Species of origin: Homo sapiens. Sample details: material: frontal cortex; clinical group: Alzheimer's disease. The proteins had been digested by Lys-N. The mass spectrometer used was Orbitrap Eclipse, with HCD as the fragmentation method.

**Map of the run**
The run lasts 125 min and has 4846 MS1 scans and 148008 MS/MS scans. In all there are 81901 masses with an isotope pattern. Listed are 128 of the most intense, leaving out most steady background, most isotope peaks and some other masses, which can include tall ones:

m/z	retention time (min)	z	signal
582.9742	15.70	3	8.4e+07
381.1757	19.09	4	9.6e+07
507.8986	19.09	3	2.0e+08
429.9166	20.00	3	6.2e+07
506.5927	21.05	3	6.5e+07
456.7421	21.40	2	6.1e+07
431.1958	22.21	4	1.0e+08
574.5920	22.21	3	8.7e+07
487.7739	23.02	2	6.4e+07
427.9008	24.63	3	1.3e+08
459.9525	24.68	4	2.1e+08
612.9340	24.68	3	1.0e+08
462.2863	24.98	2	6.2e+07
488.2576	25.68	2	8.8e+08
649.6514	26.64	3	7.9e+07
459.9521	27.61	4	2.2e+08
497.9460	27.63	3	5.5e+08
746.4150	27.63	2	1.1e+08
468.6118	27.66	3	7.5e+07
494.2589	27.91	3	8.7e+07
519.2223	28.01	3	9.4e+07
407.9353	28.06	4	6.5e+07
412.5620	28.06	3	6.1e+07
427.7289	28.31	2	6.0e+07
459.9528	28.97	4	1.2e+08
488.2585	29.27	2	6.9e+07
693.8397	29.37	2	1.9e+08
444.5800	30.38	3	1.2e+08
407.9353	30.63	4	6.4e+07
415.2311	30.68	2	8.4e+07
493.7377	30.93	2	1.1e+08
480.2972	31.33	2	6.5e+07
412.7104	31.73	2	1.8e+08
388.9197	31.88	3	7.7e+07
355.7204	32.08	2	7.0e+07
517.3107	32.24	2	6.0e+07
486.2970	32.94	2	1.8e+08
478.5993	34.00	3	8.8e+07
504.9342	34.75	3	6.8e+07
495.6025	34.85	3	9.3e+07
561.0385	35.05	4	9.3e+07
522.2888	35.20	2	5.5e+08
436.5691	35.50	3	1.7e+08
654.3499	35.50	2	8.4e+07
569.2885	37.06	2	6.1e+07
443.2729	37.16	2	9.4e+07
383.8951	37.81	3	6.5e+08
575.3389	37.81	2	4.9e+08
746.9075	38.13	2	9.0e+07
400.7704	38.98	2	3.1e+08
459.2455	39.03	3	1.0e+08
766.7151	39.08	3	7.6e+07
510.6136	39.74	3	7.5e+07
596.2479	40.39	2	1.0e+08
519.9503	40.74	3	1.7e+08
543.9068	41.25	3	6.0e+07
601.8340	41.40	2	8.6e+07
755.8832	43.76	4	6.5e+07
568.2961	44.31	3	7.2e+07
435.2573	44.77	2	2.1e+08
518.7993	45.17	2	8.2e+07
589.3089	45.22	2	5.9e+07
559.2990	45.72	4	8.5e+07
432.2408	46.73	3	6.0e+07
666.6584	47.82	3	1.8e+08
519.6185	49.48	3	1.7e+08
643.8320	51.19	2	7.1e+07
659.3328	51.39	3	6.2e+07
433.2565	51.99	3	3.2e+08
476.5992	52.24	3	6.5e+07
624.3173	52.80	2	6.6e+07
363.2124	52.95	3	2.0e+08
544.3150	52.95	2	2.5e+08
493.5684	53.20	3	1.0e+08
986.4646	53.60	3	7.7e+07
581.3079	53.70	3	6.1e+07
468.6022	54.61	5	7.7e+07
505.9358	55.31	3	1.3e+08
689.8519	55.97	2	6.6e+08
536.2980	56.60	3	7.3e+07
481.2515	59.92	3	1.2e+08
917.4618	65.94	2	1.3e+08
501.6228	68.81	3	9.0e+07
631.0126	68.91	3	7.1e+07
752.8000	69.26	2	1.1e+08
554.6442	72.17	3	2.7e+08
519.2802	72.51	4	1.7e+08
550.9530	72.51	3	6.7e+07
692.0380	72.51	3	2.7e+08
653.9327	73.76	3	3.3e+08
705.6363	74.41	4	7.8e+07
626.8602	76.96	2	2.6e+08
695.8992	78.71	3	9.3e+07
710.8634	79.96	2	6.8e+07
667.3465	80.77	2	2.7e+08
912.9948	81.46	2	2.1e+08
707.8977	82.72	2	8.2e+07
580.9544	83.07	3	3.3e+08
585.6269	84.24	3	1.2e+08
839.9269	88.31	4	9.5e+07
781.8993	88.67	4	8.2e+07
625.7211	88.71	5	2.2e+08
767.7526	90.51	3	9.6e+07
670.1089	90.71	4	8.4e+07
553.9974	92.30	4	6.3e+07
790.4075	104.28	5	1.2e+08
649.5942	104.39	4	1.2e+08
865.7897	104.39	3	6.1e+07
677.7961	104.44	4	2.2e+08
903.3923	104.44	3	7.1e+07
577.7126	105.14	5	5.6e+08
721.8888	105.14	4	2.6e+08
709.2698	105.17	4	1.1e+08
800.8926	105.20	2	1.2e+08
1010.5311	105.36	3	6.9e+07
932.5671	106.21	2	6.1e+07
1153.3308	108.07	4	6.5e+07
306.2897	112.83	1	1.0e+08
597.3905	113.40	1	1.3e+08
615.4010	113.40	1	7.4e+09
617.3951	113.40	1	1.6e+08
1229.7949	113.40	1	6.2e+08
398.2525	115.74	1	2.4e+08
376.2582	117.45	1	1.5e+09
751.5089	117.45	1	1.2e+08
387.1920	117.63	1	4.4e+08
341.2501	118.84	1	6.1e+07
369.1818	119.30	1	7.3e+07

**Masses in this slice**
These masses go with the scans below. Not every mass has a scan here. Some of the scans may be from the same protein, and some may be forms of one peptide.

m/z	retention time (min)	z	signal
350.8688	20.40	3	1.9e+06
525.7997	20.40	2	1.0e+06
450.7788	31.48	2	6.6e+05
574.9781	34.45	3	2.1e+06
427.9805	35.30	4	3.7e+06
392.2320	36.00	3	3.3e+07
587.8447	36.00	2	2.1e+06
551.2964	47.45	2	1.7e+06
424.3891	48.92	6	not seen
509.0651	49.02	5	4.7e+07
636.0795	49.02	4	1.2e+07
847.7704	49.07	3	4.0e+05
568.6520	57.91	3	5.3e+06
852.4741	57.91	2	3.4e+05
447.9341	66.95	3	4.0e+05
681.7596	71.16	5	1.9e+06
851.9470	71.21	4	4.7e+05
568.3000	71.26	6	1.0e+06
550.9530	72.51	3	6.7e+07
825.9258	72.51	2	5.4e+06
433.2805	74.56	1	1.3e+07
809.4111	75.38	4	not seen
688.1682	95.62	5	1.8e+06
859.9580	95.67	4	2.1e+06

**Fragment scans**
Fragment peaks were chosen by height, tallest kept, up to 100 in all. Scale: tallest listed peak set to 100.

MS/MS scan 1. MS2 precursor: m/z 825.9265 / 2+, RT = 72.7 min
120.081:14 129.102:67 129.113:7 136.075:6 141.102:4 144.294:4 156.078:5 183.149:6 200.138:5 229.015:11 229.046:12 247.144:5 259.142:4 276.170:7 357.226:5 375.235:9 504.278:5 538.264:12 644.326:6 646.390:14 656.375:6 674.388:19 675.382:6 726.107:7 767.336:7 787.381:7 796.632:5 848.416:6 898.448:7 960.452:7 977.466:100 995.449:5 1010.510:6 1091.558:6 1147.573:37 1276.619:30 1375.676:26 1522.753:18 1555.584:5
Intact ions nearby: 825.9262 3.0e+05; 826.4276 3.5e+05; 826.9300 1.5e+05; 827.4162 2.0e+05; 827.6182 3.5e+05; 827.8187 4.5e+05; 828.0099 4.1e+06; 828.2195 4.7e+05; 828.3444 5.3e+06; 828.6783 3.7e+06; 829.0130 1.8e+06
Candidates, best first:
1) KFVEGLPINDFSRE (prob. 0.99)
Ions assigned: y4+ (538.26); y6+ (767.34); y8+ (977.47); y10+ (1147.57); y11+ (1276.62); y12+ (1375.68); y13+ (1522.75); b2+ (276.17); b3+ (375.24); b4+ (504.28); b6+ (674.39); y8-NH3+ (960.45); b2-NH3+ (259.14); b3-H2O+ (357.23); b6-H2O+ (656.38); a6+ (646.39); internal-FV (247.14); imm(F) (120.08); imm(R) (129.11)

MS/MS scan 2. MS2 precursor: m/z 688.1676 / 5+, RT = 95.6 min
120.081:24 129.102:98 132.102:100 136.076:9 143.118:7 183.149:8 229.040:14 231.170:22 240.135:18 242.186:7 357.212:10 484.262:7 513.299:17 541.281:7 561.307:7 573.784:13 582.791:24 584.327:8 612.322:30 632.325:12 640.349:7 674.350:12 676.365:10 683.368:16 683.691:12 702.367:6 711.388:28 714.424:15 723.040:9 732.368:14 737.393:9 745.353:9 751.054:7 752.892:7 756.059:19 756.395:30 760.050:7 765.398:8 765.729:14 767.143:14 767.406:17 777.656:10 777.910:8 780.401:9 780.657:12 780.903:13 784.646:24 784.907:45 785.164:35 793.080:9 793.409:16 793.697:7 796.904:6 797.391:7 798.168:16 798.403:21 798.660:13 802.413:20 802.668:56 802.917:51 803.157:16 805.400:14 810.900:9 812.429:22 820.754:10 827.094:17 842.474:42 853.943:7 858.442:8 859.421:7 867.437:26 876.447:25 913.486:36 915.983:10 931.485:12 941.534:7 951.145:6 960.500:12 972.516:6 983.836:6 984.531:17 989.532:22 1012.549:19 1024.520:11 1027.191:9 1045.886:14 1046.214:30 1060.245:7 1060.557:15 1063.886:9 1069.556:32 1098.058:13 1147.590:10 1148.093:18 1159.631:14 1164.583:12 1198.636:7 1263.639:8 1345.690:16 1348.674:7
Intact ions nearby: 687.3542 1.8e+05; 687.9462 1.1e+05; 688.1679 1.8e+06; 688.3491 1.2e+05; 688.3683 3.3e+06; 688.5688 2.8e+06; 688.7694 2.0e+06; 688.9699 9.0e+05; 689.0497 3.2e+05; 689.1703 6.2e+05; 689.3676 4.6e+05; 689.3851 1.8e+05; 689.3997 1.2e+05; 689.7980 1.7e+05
Candidates, best first:
1) KEVGVYEALKDDSWLKGEFVTTVQQRGAAVI (prob. 0.99)
Ions assigned: y1+ (132.10); y2+ (231.17); y7+ (714.42); y8+ (842.47); y9+ (941.53); y29+++ (1060.56); b3+ (357.21); b5+ (513.30); b6+ (676.37); b7+ (805.40); b8+ (876.45); b9+ (989.53); b12++ (674.35); b14++ (810.90); b15++ (867.44); b16++ (931.49); b18++ (1024.52); b19++ (1098.06); b19+++ (732.37); b20++ (1147.59); b20+++ (765.40); b25+++ (951.15); b28+++ (1045.89); b29+++ (1069.56); b2-H2O+ (240.14); b8-H2O+ (858.44); b8-NH3+ (859.42); b9-NH3+ (972.52); imm(F) (120.08); imm(Y) (136.08); b20+++ isotope (765.73); b28+++ isotope (1046.21); b20++ isotope (1148.09)

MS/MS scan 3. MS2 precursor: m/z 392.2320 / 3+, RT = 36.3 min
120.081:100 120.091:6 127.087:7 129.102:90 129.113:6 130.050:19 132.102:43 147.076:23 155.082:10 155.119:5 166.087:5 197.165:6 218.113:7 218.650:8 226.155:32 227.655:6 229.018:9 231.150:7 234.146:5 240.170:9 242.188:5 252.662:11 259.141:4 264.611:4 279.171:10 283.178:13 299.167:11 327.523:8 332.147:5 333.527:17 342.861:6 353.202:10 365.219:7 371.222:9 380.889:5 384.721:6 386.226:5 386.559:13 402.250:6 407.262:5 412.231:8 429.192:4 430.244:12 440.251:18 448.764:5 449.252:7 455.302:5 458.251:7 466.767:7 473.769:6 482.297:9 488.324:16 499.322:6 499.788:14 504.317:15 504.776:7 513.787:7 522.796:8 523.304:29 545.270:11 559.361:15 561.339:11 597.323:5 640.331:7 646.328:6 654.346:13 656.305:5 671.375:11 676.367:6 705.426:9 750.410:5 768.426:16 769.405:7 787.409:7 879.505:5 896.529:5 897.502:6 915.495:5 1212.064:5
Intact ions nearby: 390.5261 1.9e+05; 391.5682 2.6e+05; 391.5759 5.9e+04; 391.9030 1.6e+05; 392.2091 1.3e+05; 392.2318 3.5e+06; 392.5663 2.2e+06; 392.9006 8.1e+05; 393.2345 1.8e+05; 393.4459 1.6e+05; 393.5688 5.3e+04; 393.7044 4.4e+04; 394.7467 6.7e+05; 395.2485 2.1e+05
Candidates, best first:
1) KKLEDGPKFL (prob. 0.99)
Ions assigned: y1+ (132.10); y2+ (279.17); y3+ (407.26); y4+ (504.32); y4++ (252.66); y5+ (561.34); y6+ (676.37); b2++ (129.10); b4+ (499.32); b6+ (671.38); b7+ (768.43); b7++ (384.72); b8+ (896.53); b8++ (448.76); y7-H2O+ (787.41); b2-NH3+ (240.17); b4-NH3+ (482.30); b5-NH3+ (597.32); b5-NH3++ (299.17); b6-NH3+ (654.35); b7-H2O+ (750.41); b8-NH3+ (879.51); b8-NH3++ (440.25); b9-NH3++ (513.79); prec-H2O+++ (386.23); prec-NH3+++ (386.56); internal-GP-CO (127.09); internal-GP (155.08); internal-PK (226.16); internal-KL (242.19); internal-GPK (283.18); internal-GPKF (430.24); imm(F) (120.08)

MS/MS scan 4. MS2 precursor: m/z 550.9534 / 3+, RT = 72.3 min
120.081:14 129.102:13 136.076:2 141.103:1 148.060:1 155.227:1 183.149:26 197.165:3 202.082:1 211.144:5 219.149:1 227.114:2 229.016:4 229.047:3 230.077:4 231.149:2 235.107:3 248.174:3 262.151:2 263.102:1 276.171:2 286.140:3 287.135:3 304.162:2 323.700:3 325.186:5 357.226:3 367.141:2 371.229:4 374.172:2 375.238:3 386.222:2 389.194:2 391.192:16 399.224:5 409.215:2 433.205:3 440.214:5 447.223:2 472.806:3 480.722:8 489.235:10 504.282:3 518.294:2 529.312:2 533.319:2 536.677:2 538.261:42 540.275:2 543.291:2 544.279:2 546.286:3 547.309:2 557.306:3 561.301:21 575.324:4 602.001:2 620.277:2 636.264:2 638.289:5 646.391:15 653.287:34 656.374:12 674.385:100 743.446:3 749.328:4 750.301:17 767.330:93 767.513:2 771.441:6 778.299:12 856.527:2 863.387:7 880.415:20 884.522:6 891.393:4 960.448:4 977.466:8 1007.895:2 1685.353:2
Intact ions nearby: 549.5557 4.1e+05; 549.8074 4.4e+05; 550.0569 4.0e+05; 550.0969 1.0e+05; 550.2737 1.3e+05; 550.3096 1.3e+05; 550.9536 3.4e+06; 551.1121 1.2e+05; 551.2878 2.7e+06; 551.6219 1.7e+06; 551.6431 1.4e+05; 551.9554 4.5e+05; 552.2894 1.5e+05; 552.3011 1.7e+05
The same neutral mass as scan 1, in a different charge state and at about the same time. Recurring here: scan 1's b2+, b3+, b4+, b6+, y4+, y6+ and y8+.
Candidates, best first:
1) KFVEGLPINDFSRE (prob. 0.99)
Ions assigned: y1+ (148.06); y2+ (304.16); y3+ (391.19); y4+ (538.26); y5+ (653.29); y6+ (767.33); y7+ (880.42); y8+ (977.47); y8++ (489.24); b2+ (276.17); b3+ (375.24); b4+ (504.28); b5+ (561.30); b6+ (674.39); b7+ (771.44); b7++ (386.22); b8+ (884.52); y2-NH3+ (287.14); y5-NH3+ (636.26); y6-NH3+ (750.30); y7-NH3+ (863.39); y8-NH3+ (960.45); y8-NH3++ (480.72); b3-H2O+ (357.23); b5-H2O+ (543.29); b5-NH3+ (544.28); b6-H2O+ (656.37); a2+ (248.17); a6+ (646.39); a7+ (743.45); a8+ (856.53); internal-LP-CO (183.15); internal-ND-CO (202.08); internal-LP (211.14); internal-ND (230.08); internal-FS (235.11); internal-DF (263.10); internal-VEG (286.14); internal-PIN (325.19); internal-VEGL (399.22); internal-FVEG (433.21); internal-PIND (440.21); imm(F) (120.08)

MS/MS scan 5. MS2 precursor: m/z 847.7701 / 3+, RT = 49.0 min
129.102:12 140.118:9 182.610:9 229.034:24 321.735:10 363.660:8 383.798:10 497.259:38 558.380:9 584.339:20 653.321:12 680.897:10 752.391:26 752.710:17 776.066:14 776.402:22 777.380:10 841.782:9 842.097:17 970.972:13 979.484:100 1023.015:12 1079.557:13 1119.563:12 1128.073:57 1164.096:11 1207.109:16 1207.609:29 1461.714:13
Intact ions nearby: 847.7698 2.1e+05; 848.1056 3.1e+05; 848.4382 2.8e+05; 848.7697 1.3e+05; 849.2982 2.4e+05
Candidates, best first:
1) KSAPSIPKENFSC(cam)LTRLDHNRA (prob. 0.60)
Ions assigned: y4+ (497.26); y16++ (979.48); y18++ (1079.56); y19++ (1128.07); y20+++ (776.07); y21++ (1207.11); b6+ (584.34); b18++ (1023.02); y16-NH3++ (970.97); y19-NH3++ (1119.56); prec-H2O+++ (841.78); prec-NH3+++ (842.10); y20+++ isotope (776.40); y21++ isotope (1207.61)

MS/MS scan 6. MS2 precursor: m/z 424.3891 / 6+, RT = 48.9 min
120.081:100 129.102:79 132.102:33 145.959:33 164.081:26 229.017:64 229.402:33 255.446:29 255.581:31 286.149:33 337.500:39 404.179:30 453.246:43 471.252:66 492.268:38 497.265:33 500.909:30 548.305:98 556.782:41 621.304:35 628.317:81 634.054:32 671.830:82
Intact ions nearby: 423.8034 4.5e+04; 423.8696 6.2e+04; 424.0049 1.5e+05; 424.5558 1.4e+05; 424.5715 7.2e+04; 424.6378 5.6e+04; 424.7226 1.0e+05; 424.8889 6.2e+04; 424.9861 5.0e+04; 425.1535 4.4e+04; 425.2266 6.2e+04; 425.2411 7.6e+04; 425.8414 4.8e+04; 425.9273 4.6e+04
Candidates, best first:
1) KSAPSIPKENFSC(cam)LTRLDHNRA (prob. 0.60)
Ions assigned: y4+ (497.27); y9++ (548.31); y10++ (628.32); y11++ (671.83); b5+ (471.25); b5-H2O+ (453.25); imm(F) (120.08)

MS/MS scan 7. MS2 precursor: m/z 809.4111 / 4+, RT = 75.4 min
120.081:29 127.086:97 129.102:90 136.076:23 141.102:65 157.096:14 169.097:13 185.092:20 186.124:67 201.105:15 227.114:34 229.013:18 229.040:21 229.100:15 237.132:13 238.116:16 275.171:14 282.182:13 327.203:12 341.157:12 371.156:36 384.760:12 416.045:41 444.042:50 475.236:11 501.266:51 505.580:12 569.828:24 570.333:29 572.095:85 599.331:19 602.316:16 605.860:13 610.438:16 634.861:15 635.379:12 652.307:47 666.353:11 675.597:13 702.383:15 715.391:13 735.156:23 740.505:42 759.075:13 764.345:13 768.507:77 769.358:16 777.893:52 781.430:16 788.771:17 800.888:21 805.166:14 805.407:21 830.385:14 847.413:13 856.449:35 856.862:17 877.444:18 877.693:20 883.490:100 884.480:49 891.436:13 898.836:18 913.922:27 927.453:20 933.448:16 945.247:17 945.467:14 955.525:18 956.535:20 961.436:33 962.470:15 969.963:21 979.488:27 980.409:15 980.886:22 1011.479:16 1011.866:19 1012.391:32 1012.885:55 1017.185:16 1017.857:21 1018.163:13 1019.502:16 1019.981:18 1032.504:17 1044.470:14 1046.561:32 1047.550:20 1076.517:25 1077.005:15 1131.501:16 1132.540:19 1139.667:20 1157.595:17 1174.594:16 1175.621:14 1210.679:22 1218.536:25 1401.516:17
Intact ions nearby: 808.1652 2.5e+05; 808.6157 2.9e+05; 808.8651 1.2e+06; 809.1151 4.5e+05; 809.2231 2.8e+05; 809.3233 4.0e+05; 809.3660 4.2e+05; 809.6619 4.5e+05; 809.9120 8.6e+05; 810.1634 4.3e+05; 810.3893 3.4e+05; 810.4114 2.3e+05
Candidates, best first:
1) (cam)-KLGVTANDVKNVIIWGNHSSTQYPDVNHA (prob. 0.45)
2) K(cam)LGVTANDVKNVIIWGNHSSTQYPDVNHA (prob. 0.20)
3) KLGVTAND(cam)VKNVIIWGNHSSTQYPDVNHA (prob. 0.15)
The fragments leave the site open.
Ions assigned (first sequence): y2+ (227.11); y3+ (341.16); y6+ (652.31); y9+ (1044.47); y10+ (1131.50); y11+ (1218.54); y15++ (856.86); y17++ (969.96); y18++ (1019.50); y19++ (1076.52); y25+++ (927.45); y27+++ (979.49); y28+++ (1017.19); b1+ (186.12); b8+ (856.45); b9+ (955.53); b11++ (599.33); b15+++ (570.33); b16++ (883.49); y17-NH3++ (961.44); b2-NH3+ (282.18); b2-H2O++ (141.10); prec-NH3++++ (805.17); internal-NVI (327.20); imm(Y) (136.08); b9+ isotope (956.54)

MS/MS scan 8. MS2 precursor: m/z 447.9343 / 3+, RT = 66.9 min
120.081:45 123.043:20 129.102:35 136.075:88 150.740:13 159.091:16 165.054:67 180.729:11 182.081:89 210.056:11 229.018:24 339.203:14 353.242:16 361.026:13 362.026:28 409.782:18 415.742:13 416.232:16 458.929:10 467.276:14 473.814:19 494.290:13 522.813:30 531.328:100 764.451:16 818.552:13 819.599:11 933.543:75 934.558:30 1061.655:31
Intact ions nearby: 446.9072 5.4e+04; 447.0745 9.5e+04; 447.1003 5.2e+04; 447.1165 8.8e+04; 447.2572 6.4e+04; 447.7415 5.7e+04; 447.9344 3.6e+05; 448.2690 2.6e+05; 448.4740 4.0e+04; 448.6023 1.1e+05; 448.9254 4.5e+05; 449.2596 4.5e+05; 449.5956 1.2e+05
Candidates, best first:
1) KPLRLPLQDVY (prob. 0.99)
Ions assigned: y1+ (182.08); b6++ (353.24); b7++ (409.78); b8++ (473.81); b9+ (1061.66); b9++ (531.33); b9-NH3++ (522.81); internal-PLQ (339.20); imm(Y) (136.08)

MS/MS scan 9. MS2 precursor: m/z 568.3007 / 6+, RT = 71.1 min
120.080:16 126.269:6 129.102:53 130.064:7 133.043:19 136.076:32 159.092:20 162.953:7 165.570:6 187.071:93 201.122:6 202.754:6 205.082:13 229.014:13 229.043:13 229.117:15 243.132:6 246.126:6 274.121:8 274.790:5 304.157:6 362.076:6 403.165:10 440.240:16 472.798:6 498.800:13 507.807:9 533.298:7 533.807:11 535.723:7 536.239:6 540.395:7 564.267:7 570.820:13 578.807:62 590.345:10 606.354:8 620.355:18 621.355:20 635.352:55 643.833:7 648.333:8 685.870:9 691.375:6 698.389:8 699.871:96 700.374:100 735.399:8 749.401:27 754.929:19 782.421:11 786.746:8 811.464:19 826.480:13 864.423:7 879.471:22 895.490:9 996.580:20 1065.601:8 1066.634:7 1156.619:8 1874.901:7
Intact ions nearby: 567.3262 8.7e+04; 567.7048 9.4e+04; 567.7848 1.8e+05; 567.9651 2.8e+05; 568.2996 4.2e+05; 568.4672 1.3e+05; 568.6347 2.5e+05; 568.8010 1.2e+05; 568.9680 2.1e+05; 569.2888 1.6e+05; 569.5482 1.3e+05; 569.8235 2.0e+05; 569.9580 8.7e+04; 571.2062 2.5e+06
Candidates, best first:
1) KLGVTANDVKNVIIWGNHSSTQYPDVNHAKV (prob. 0.60)
Ions assigned: y7+ (782.42); y8+ (879.47); y8++ (440.24); b11++ (570.82); b12++ (620.36); b15++ (826.48); imm(Y) (136.08); imm(W) (159.09)

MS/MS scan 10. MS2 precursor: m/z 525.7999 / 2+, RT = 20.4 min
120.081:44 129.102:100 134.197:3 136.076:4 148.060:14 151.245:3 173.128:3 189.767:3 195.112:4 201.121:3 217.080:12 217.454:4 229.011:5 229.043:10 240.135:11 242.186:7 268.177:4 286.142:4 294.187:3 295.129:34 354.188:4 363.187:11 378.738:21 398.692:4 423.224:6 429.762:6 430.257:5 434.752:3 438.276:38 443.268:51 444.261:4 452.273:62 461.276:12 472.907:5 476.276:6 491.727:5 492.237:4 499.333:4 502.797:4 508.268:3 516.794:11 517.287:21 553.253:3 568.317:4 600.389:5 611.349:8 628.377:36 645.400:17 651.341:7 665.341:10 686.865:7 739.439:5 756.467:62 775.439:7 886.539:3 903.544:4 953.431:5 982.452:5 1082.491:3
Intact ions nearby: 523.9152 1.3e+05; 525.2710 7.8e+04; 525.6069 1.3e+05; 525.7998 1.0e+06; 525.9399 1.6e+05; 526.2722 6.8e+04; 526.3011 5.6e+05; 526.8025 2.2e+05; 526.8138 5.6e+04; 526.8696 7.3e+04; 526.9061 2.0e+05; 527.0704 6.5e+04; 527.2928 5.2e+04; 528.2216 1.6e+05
Candidates, best first:
1) KRTIEKFE (prob. 0.99)
Ions assigned: y1+ (148.06); y2+ (295.13); y3+ (423.22); y5+ (665.34); b4+ (499.33); b5+ (628.38); b6+ (756.47); b6++ (378.74); b7+ (903.54); b7++ (452.27); b2-NH3+ (268.18); b5-NH3+ (611.35); b6-NH3+ (739.44); b7-H2O++ (443.27); prec-H2O++ (516.79); prec-NH3++ (517.29); imm(F) (120.08)

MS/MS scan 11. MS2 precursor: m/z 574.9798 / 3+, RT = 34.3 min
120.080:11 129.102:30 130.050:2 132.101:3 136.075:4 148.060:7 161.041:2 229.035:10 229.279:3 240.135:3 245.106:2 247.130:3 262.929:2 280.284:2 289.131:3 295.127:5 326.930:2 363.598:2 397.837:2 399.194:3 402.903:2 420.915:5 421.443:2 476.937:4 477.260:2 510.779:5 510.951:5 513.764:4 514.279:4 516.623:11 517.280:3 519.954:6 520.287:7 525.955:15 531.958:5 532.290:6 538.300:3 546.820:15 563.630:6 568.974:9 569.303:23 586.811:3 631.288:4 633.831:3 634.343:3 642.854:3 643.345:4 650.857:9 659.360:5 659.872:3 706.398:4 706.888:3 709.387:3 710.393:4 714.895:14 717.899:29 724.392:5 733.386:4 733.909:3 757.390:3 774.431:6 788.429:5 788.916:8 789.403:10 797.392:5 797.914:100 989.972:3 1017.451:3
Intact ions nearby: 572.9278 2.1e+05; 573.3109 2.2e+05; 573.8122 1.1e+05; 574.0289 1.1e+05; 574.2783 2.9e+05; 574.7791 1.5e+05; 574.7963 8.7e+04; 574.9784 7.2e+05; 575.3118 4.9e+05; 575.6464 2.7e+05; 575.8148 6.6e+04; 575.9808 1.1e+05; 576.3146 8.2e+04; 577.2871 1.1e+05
Candidates, best first:
1) KC(cam)GGIDK(me3)RTIEKFE (prob. 0.30)
2) KC(cam)GGIDKRTIEK(me3)FE (prob. 0.05)
The fragments leave the site open.
Ions assigned (first sequence): y1+ (148.06); y2+ (295.13); y8++ (546.82); y12++ (717.90); y13++ (797.91); b2+ (289.13); b6+ (631.29); b11++ (650.86); b12++ (714.90); b13++ (788.43); y1-H2O+ (130.05); y8-NH3++ (538.30); y12-NH3++ (709.39); y13-H2O++ (788.92); y13-NH3++ (789.40); b12-NH3++ (706.40); prec-H2O+++ (568.97); prec-NH3+++ (569.30); imm(F) (120.08)

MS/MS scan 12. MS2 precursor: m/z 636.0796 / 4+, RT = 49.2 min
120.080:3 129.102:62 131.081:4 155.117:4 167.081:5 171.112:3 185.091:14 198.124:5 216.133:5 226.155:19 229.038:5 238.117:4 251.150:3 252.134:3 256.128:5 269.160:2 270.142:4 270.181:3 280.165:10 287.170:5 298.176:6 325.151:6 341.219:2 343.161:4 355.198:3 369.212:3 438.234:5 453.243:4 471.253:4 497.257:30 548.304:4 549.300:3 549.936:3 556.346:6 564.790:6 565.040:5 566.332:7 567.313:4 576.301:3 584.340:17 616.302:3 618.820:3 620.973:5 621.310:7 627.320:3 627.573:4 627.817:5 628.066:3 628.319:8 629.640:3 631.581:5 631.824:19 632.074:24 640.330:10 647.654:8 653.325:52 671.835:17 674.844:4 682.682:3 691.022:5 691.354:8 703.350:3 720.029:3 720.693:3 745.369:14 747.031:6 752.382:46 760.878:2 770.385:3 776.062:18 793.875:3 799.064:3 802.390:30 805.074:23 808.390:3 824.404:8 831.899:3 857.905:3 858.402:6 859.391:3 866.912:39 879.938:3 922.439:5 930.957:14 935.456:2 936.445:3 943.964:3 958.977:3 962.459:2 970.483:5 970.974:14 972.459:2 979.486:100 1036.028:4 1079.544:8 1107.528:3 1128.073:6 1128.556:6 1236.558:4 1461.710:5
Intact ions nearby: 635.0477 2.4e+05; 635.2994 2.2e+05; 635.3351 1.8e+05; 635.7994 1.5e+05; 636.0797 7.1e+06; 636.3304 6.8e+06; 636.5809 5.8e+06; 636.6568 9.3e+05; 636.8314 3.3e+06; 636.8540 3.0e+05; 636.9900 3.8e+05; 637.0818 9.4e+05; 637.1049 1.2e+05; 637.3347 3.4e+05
Candidates, best first:
1) KSAPSIPKENFSC(cam)LTRLDHNRA (prob. 0.99)
Ions assigned: y4+ (497.26); y9++ (548.30); y10++ (628.32); y11++ (671.84); y12++ (745.37); y13++ (802.39); y14++ (866.91); y15++ (930.96); y15+++ (620.97); y16++ (979.49); y16+++ (653.33); y17++ (1036.03); y17+++ (691.02); y18++ (1079.54); y18+++ (720.03); y19++ (1128.07); y19+++ (752.38); y20+++ (776.06); y21+++ (805.07); b2+ (216.13); b3+ (287.17); b5+ (471.25); b6+ (584.34); y13-NH3++ (793.88); y14-H2O++ (857.91); y14-NH3++ (858.40); y15-NH3++ (922.44); y16-H2O++ (970.48); y16-NH3++ (970.97); b2-H2O+ (198.12); b3-H2O+ (269.16); b3-NH3+ (270.14); b5-H2O+ (453.24); b6-H2O+ (566.33); b6-NH3+ (567.31); a6+ (556.35); prec-H2O++++ (631.58); prec-NH3++++ (631.82); internal-PS-H2O (167.08); internal-PS (185.09); internal-PK (226.16); internal-SAP-H2O (238.12); internal-SAP (256.13); internal-PSI-H2O (280.17); internal-PSI (298.18); internal-SAPS (343.16); internal-PKE (355.20); internal-APSI (369.21); imm(F) (120.08); y15+++ isotope (621.31); prec-NH3++++ isotope (632.07); y17+++ isotope (691.35)

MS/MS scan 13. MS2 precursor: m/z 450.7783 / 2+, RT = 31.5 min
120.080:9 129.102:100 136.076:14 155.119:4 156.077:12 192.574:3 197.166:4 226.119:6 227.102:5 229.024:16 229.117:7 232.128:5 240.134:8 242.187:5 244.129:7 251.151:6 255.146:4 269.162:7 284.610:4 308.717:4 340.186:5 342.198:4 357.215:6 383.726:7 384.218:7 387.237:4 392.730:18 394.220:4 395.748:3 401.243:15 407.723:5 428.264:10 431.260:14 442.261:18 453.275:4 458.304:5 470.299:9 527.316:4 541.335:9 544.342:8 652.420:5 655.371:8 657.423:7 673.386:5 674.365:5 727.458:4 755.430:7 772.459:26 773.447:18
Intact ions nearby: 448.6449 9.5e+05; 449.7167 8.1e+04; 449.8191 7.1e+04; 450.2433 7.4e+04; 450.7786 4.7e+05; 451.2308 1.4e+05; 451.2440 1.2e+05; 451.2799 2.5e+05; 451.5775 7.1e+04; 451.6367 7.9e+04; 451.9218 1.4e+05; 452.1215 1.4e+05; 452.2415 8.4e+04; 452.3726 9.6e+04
Candidates, best first:
1) KDLLKANV (prob. 0.99)
Ions assigned: y2+ (232.13); y4+ (431.26); y5+ (544.34); y6+ (657.42); y7+ (772.46); b2+ (244.13); b3+ (357.22); b4+ (470.30); y5-NH3+ (527.32); y7-NH3+ (755.43); b2-H2O+ (226.12); b2-NH3+ (227.10); b3-NH3+ (340.19); b4-NH3+ (453.28); b7-NH3++ (383.73); prec-NH3++ (442.26)

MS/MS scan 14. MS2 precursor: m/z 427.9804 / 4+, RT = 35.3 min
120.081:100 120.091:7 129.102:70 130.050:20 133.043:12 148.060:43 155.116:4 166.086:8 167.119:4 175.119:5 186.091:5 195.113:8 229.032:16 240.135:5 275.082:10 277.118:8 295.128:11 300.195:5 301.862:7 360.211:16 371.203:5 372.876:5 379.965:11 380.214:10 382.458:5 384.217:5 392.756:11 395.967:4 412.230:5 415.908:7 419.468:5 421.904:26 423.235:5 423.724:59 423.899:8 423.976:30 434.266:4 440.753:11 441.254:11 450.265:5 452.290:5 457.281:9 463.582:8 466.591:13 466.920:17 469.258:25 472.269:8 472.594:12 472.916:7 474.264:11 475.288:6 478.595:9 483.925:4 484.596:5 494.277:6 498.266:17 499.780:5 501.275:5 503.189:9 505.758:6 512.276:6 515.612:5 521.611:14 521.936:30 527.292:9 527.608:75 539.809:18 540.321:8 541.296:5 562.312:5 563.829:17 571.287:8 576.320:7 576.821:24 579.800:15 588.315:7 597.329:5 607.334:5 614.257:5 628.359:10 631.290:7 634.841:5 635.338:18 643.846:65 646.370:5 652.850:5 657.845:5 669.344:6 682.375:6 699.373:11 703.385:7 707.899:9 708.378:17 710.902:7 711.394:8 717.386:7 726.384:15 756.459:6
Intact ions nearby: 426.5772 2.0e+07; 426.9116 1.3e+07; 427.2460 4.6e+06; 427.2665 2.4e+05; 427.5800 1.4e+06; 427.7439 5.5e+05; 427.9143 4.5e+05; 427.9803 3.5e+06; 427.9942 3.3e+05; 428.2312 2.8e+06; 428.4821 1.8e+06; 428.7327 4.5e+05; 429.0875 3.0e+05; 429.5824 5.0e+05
Candidates, best first:
1) KC(cam)GGIDKR(me2)TIEKFE (prob. 0.45)
2) KC(cam)GGIDK(me2)RTIEKFE (prob. 0.35)
3) KC(cam)GGIDKRTIEK(me2)FE (prob. 0.05)
The fragments leave the site open.
Ions assigned (first sequence): y1+ (148.06); y2+ (295.13); y8++ (539.81); y8+++ (360.21); y9++ (597.33); y11++ (682.38); y12++ (710.90); y12+++ (474.26); y13+++ (527.61); b6+ (631.29); b8++ (472.27); b11++ (643.85); b12++ (707.90); y1-H2O+ (130.05); y2-H2O+ (277.12); y9-H2O++ (588.32); b6-NH3+ (614.26); b11-H2O++ (634.84); b11-NH3++ (635.34); b12-NH3++ (699.37); prec-NH3++++ (423.72); internal-C(cam)GG (275.08); imm(F) (120.08); imm(C(cam)) (133.04); prec-NH3++++ isotope (423.98)

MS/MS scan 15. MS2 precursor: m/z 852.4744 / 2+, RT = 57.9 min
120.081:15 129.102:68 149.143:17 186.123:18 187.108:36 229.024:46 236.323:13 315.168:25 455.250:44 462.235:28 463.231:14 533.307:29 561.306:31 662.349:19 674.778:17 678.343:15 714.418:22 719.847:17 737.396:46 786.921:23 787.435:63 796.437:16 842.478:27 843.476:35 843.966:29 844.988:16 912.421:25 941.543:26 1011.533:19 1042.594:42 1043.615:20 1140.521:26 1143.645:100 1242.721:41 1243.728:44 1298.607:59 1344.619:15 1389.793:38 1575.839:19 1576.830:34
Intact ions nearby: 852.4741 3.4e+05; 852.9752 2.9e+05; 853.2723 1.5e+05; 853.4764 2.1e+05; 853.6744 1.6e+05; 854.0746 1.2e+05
Against scan 2, the neutral mass is about 1732.87 Da lighter. Recurring here: that scan's y7+, y8+ and y9+.
Candidates, best first:
1) KGEFVTTVQQRGAAVI (prob. 0.99)
Ions assigned: y7+ (714.42); y8+ (842.48); y9+ (941.54); y10+ (1042.59); y11+ (1143.65); y12+ (1242.72); y13+ (1389.79); y15+ (1575.84); b2+ (186.12); b3+ (315.17); b4+ (462.24); b5+ (561.31); b6+ (662.35); b14++ (737.40); b15++ (786.92); a5+ (533.31); prec-H2O++ (843.48); prec-NH3++ (843.97); imm(F) (120.08); y12+ isotope (1243.73); y15+ isotope (1576.83)

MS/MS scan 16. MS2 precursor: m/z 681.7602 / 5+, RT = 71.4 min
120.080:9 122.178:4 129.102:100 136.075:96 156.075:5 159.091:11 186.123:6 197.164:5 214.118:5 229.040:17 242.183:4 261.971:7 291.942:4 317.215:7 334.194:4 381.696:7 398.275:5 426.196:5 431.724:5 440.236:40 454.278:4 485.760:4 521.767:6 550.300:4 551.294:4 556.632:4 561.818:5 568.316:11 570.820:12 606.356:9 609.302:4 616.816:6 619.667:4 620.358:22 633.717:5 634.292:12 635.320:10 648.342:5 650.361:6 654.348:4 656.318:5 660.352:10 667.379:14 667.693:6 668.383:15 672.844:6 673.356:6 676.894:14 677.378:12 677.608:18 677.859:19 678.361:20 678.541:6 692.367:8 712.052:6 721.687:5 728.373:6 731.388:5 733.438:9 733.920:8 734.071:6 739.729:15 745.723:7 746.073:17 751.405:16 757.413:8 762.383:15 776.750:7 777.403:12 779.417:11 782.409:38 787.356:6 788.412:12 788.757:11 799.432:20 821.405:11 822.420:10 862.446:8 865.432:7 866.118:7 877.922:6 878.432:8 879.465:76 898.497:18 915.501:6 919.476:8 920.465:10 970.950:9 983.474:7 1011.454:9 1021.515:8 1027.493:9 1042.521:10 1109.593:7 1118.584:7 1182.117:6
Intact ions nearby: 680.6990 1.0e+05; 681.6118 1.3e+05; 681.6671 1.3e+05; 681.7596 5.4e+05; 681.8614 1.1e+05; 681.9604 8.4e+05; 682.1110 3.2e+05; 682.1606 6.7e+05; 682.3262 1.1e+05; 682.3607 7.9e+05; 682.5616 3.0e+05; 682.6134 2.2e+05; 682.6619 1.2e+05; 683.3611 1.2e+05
Candidates, best first:
1) KLGVTANDVKNVIIWGNHSSTQYPDVNHAKV (prob. 0.99)
Ions assigned: y3+ (317.22); y4+ (454.28); y5+ (568.32); y6+ (667.38); y6++ (334.19); y7+ (782.41); y8+ (879.47); y8++ (440.24); y9+ (1042.52); y9++ (521.77); b2+ (242.18); b4+ (398.28); b8+ (799.43); b9+ (898.50); b11++ (570.82); b12++ (620.36); b13++ (676.89); b14++ (733.44); b20+++ (712.05); b21+++ (745.72); b22++ (1182.12); b22+++ (788.41); y5-NH3+ (551.29); y6-NH3+ (650.36); y8-NH3+ (862.45); y8-NH3++ (431.72); b11-H2O++ (561.82); b13-NH3++ (668.38); b21-NH3++ (1109.59); prec-NH3^5 (678.36); internal-NV-CO (186.12); internal-NV (214.12); internal-PDVN (426.20); internal-PDVNHA (634.29); imm(Y) (136.08); imm(W) (159.09)

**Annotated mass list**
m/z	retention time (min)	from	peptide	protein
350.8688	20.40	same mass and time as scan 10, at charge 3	KRTIEKFE	EEF1A1 (or a close relative)
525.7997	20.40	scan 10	KRTIEKFE	EEF1A1 (or a close relative)
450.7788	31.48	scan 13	KDLLKANV	MDH1 (or a close relative)
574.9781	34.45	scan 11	KC(cam)GGIDK(me3)RTIEKFE (only a guess)	EEF1A1 (or a close relative), if the peptide is right
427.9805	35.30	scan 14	KC(cam)GGIDKR(me2)TIEKFE (site uncertain)	EEF1A1 (or a close relative)
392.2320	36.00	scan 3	KKLEDGPKFL	EEF1A1 (or a close relative)
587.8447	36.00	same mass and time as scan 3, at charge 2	KKLEDGPKFL	EEF1A1 (or a close relative)
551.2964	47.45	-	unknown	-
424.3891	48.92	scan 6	KSAPSIPKENFSC(cam)LTRLDHNRA (uncertain)	MDH1, if the peptide is right
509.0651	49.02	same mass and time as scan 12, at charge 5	KSAPSIPKENFSC(cam)LTRLDHNRA	MDH1
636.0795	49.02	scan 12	KSAPSIPKENFSC(cam)LTRLDHNRA	MDH1
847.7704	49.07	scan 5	KSAPSIPKENFSC(cam)LTRLDHNRA (uncertain)	MDH1, if the peptide is right
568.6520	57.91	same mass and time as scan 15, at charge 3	KGEFVTTVQQRGAAVI	MDH1
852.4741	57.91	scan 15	KGEFVTTVQQRGAAVI	MDH1
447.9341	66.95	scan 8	KPLRLPLQDVY	EEF1A1 (or a close relative)
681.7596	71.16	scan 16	KLGVTANDVKNVIIWGNHSSTQYPDVNHAKV	MDH1
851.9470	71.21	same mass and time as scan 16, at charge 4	KLGVTANDVKNVIIWGNHSSTQYPDVNHAKV	MDH1
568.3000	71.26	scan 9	KLGVTANDVKNVIIWGNHSSTQYPDVNHAKV (uncertain)	MDH1, if the peptide is right
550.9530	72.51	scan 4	KFVEGLPINDFSRE	MDH1
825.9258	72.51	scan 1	KFVEGLPINDFSRE	MDH1
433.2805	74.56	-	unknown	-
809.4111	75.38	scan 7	(cam)-KLGVTANDVKNVIIWGNHSSTQYPDVNHA (only a guess)	MDH1, if the peptide is right
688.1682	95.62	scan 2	KEVGVYEALKDDSWLKGEFVTTVQQRGAAVI	MDH1
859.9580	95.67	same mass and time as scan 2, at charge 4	KEVGVYEALKDDSWLKGEFVTTVQQRGAAVI	MDH1

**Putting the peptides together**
- Scans 1, 2, 4, 12, 13, 15 and 16: 6 peptides of Malate dehydrogenase, cytoplasmic (MDH1, P40925). These scans cover residues 99-106, 142-163, 170-200, 205-235 and 298-311 of its 334 residues. 1 of the peptides could also come from a close relative. Scans 5, 6, 7 and 9 may belong here too.
- Scans 3, 8, 10 and 14: 4 peptides of Elongation factor 1-alpha 1 (EEF1A1, P68104). These scans cover residues 30-43, 244-254 and 385-394 of its 462 residues. Each could also come from a close relative. Scan 11 may belong here too.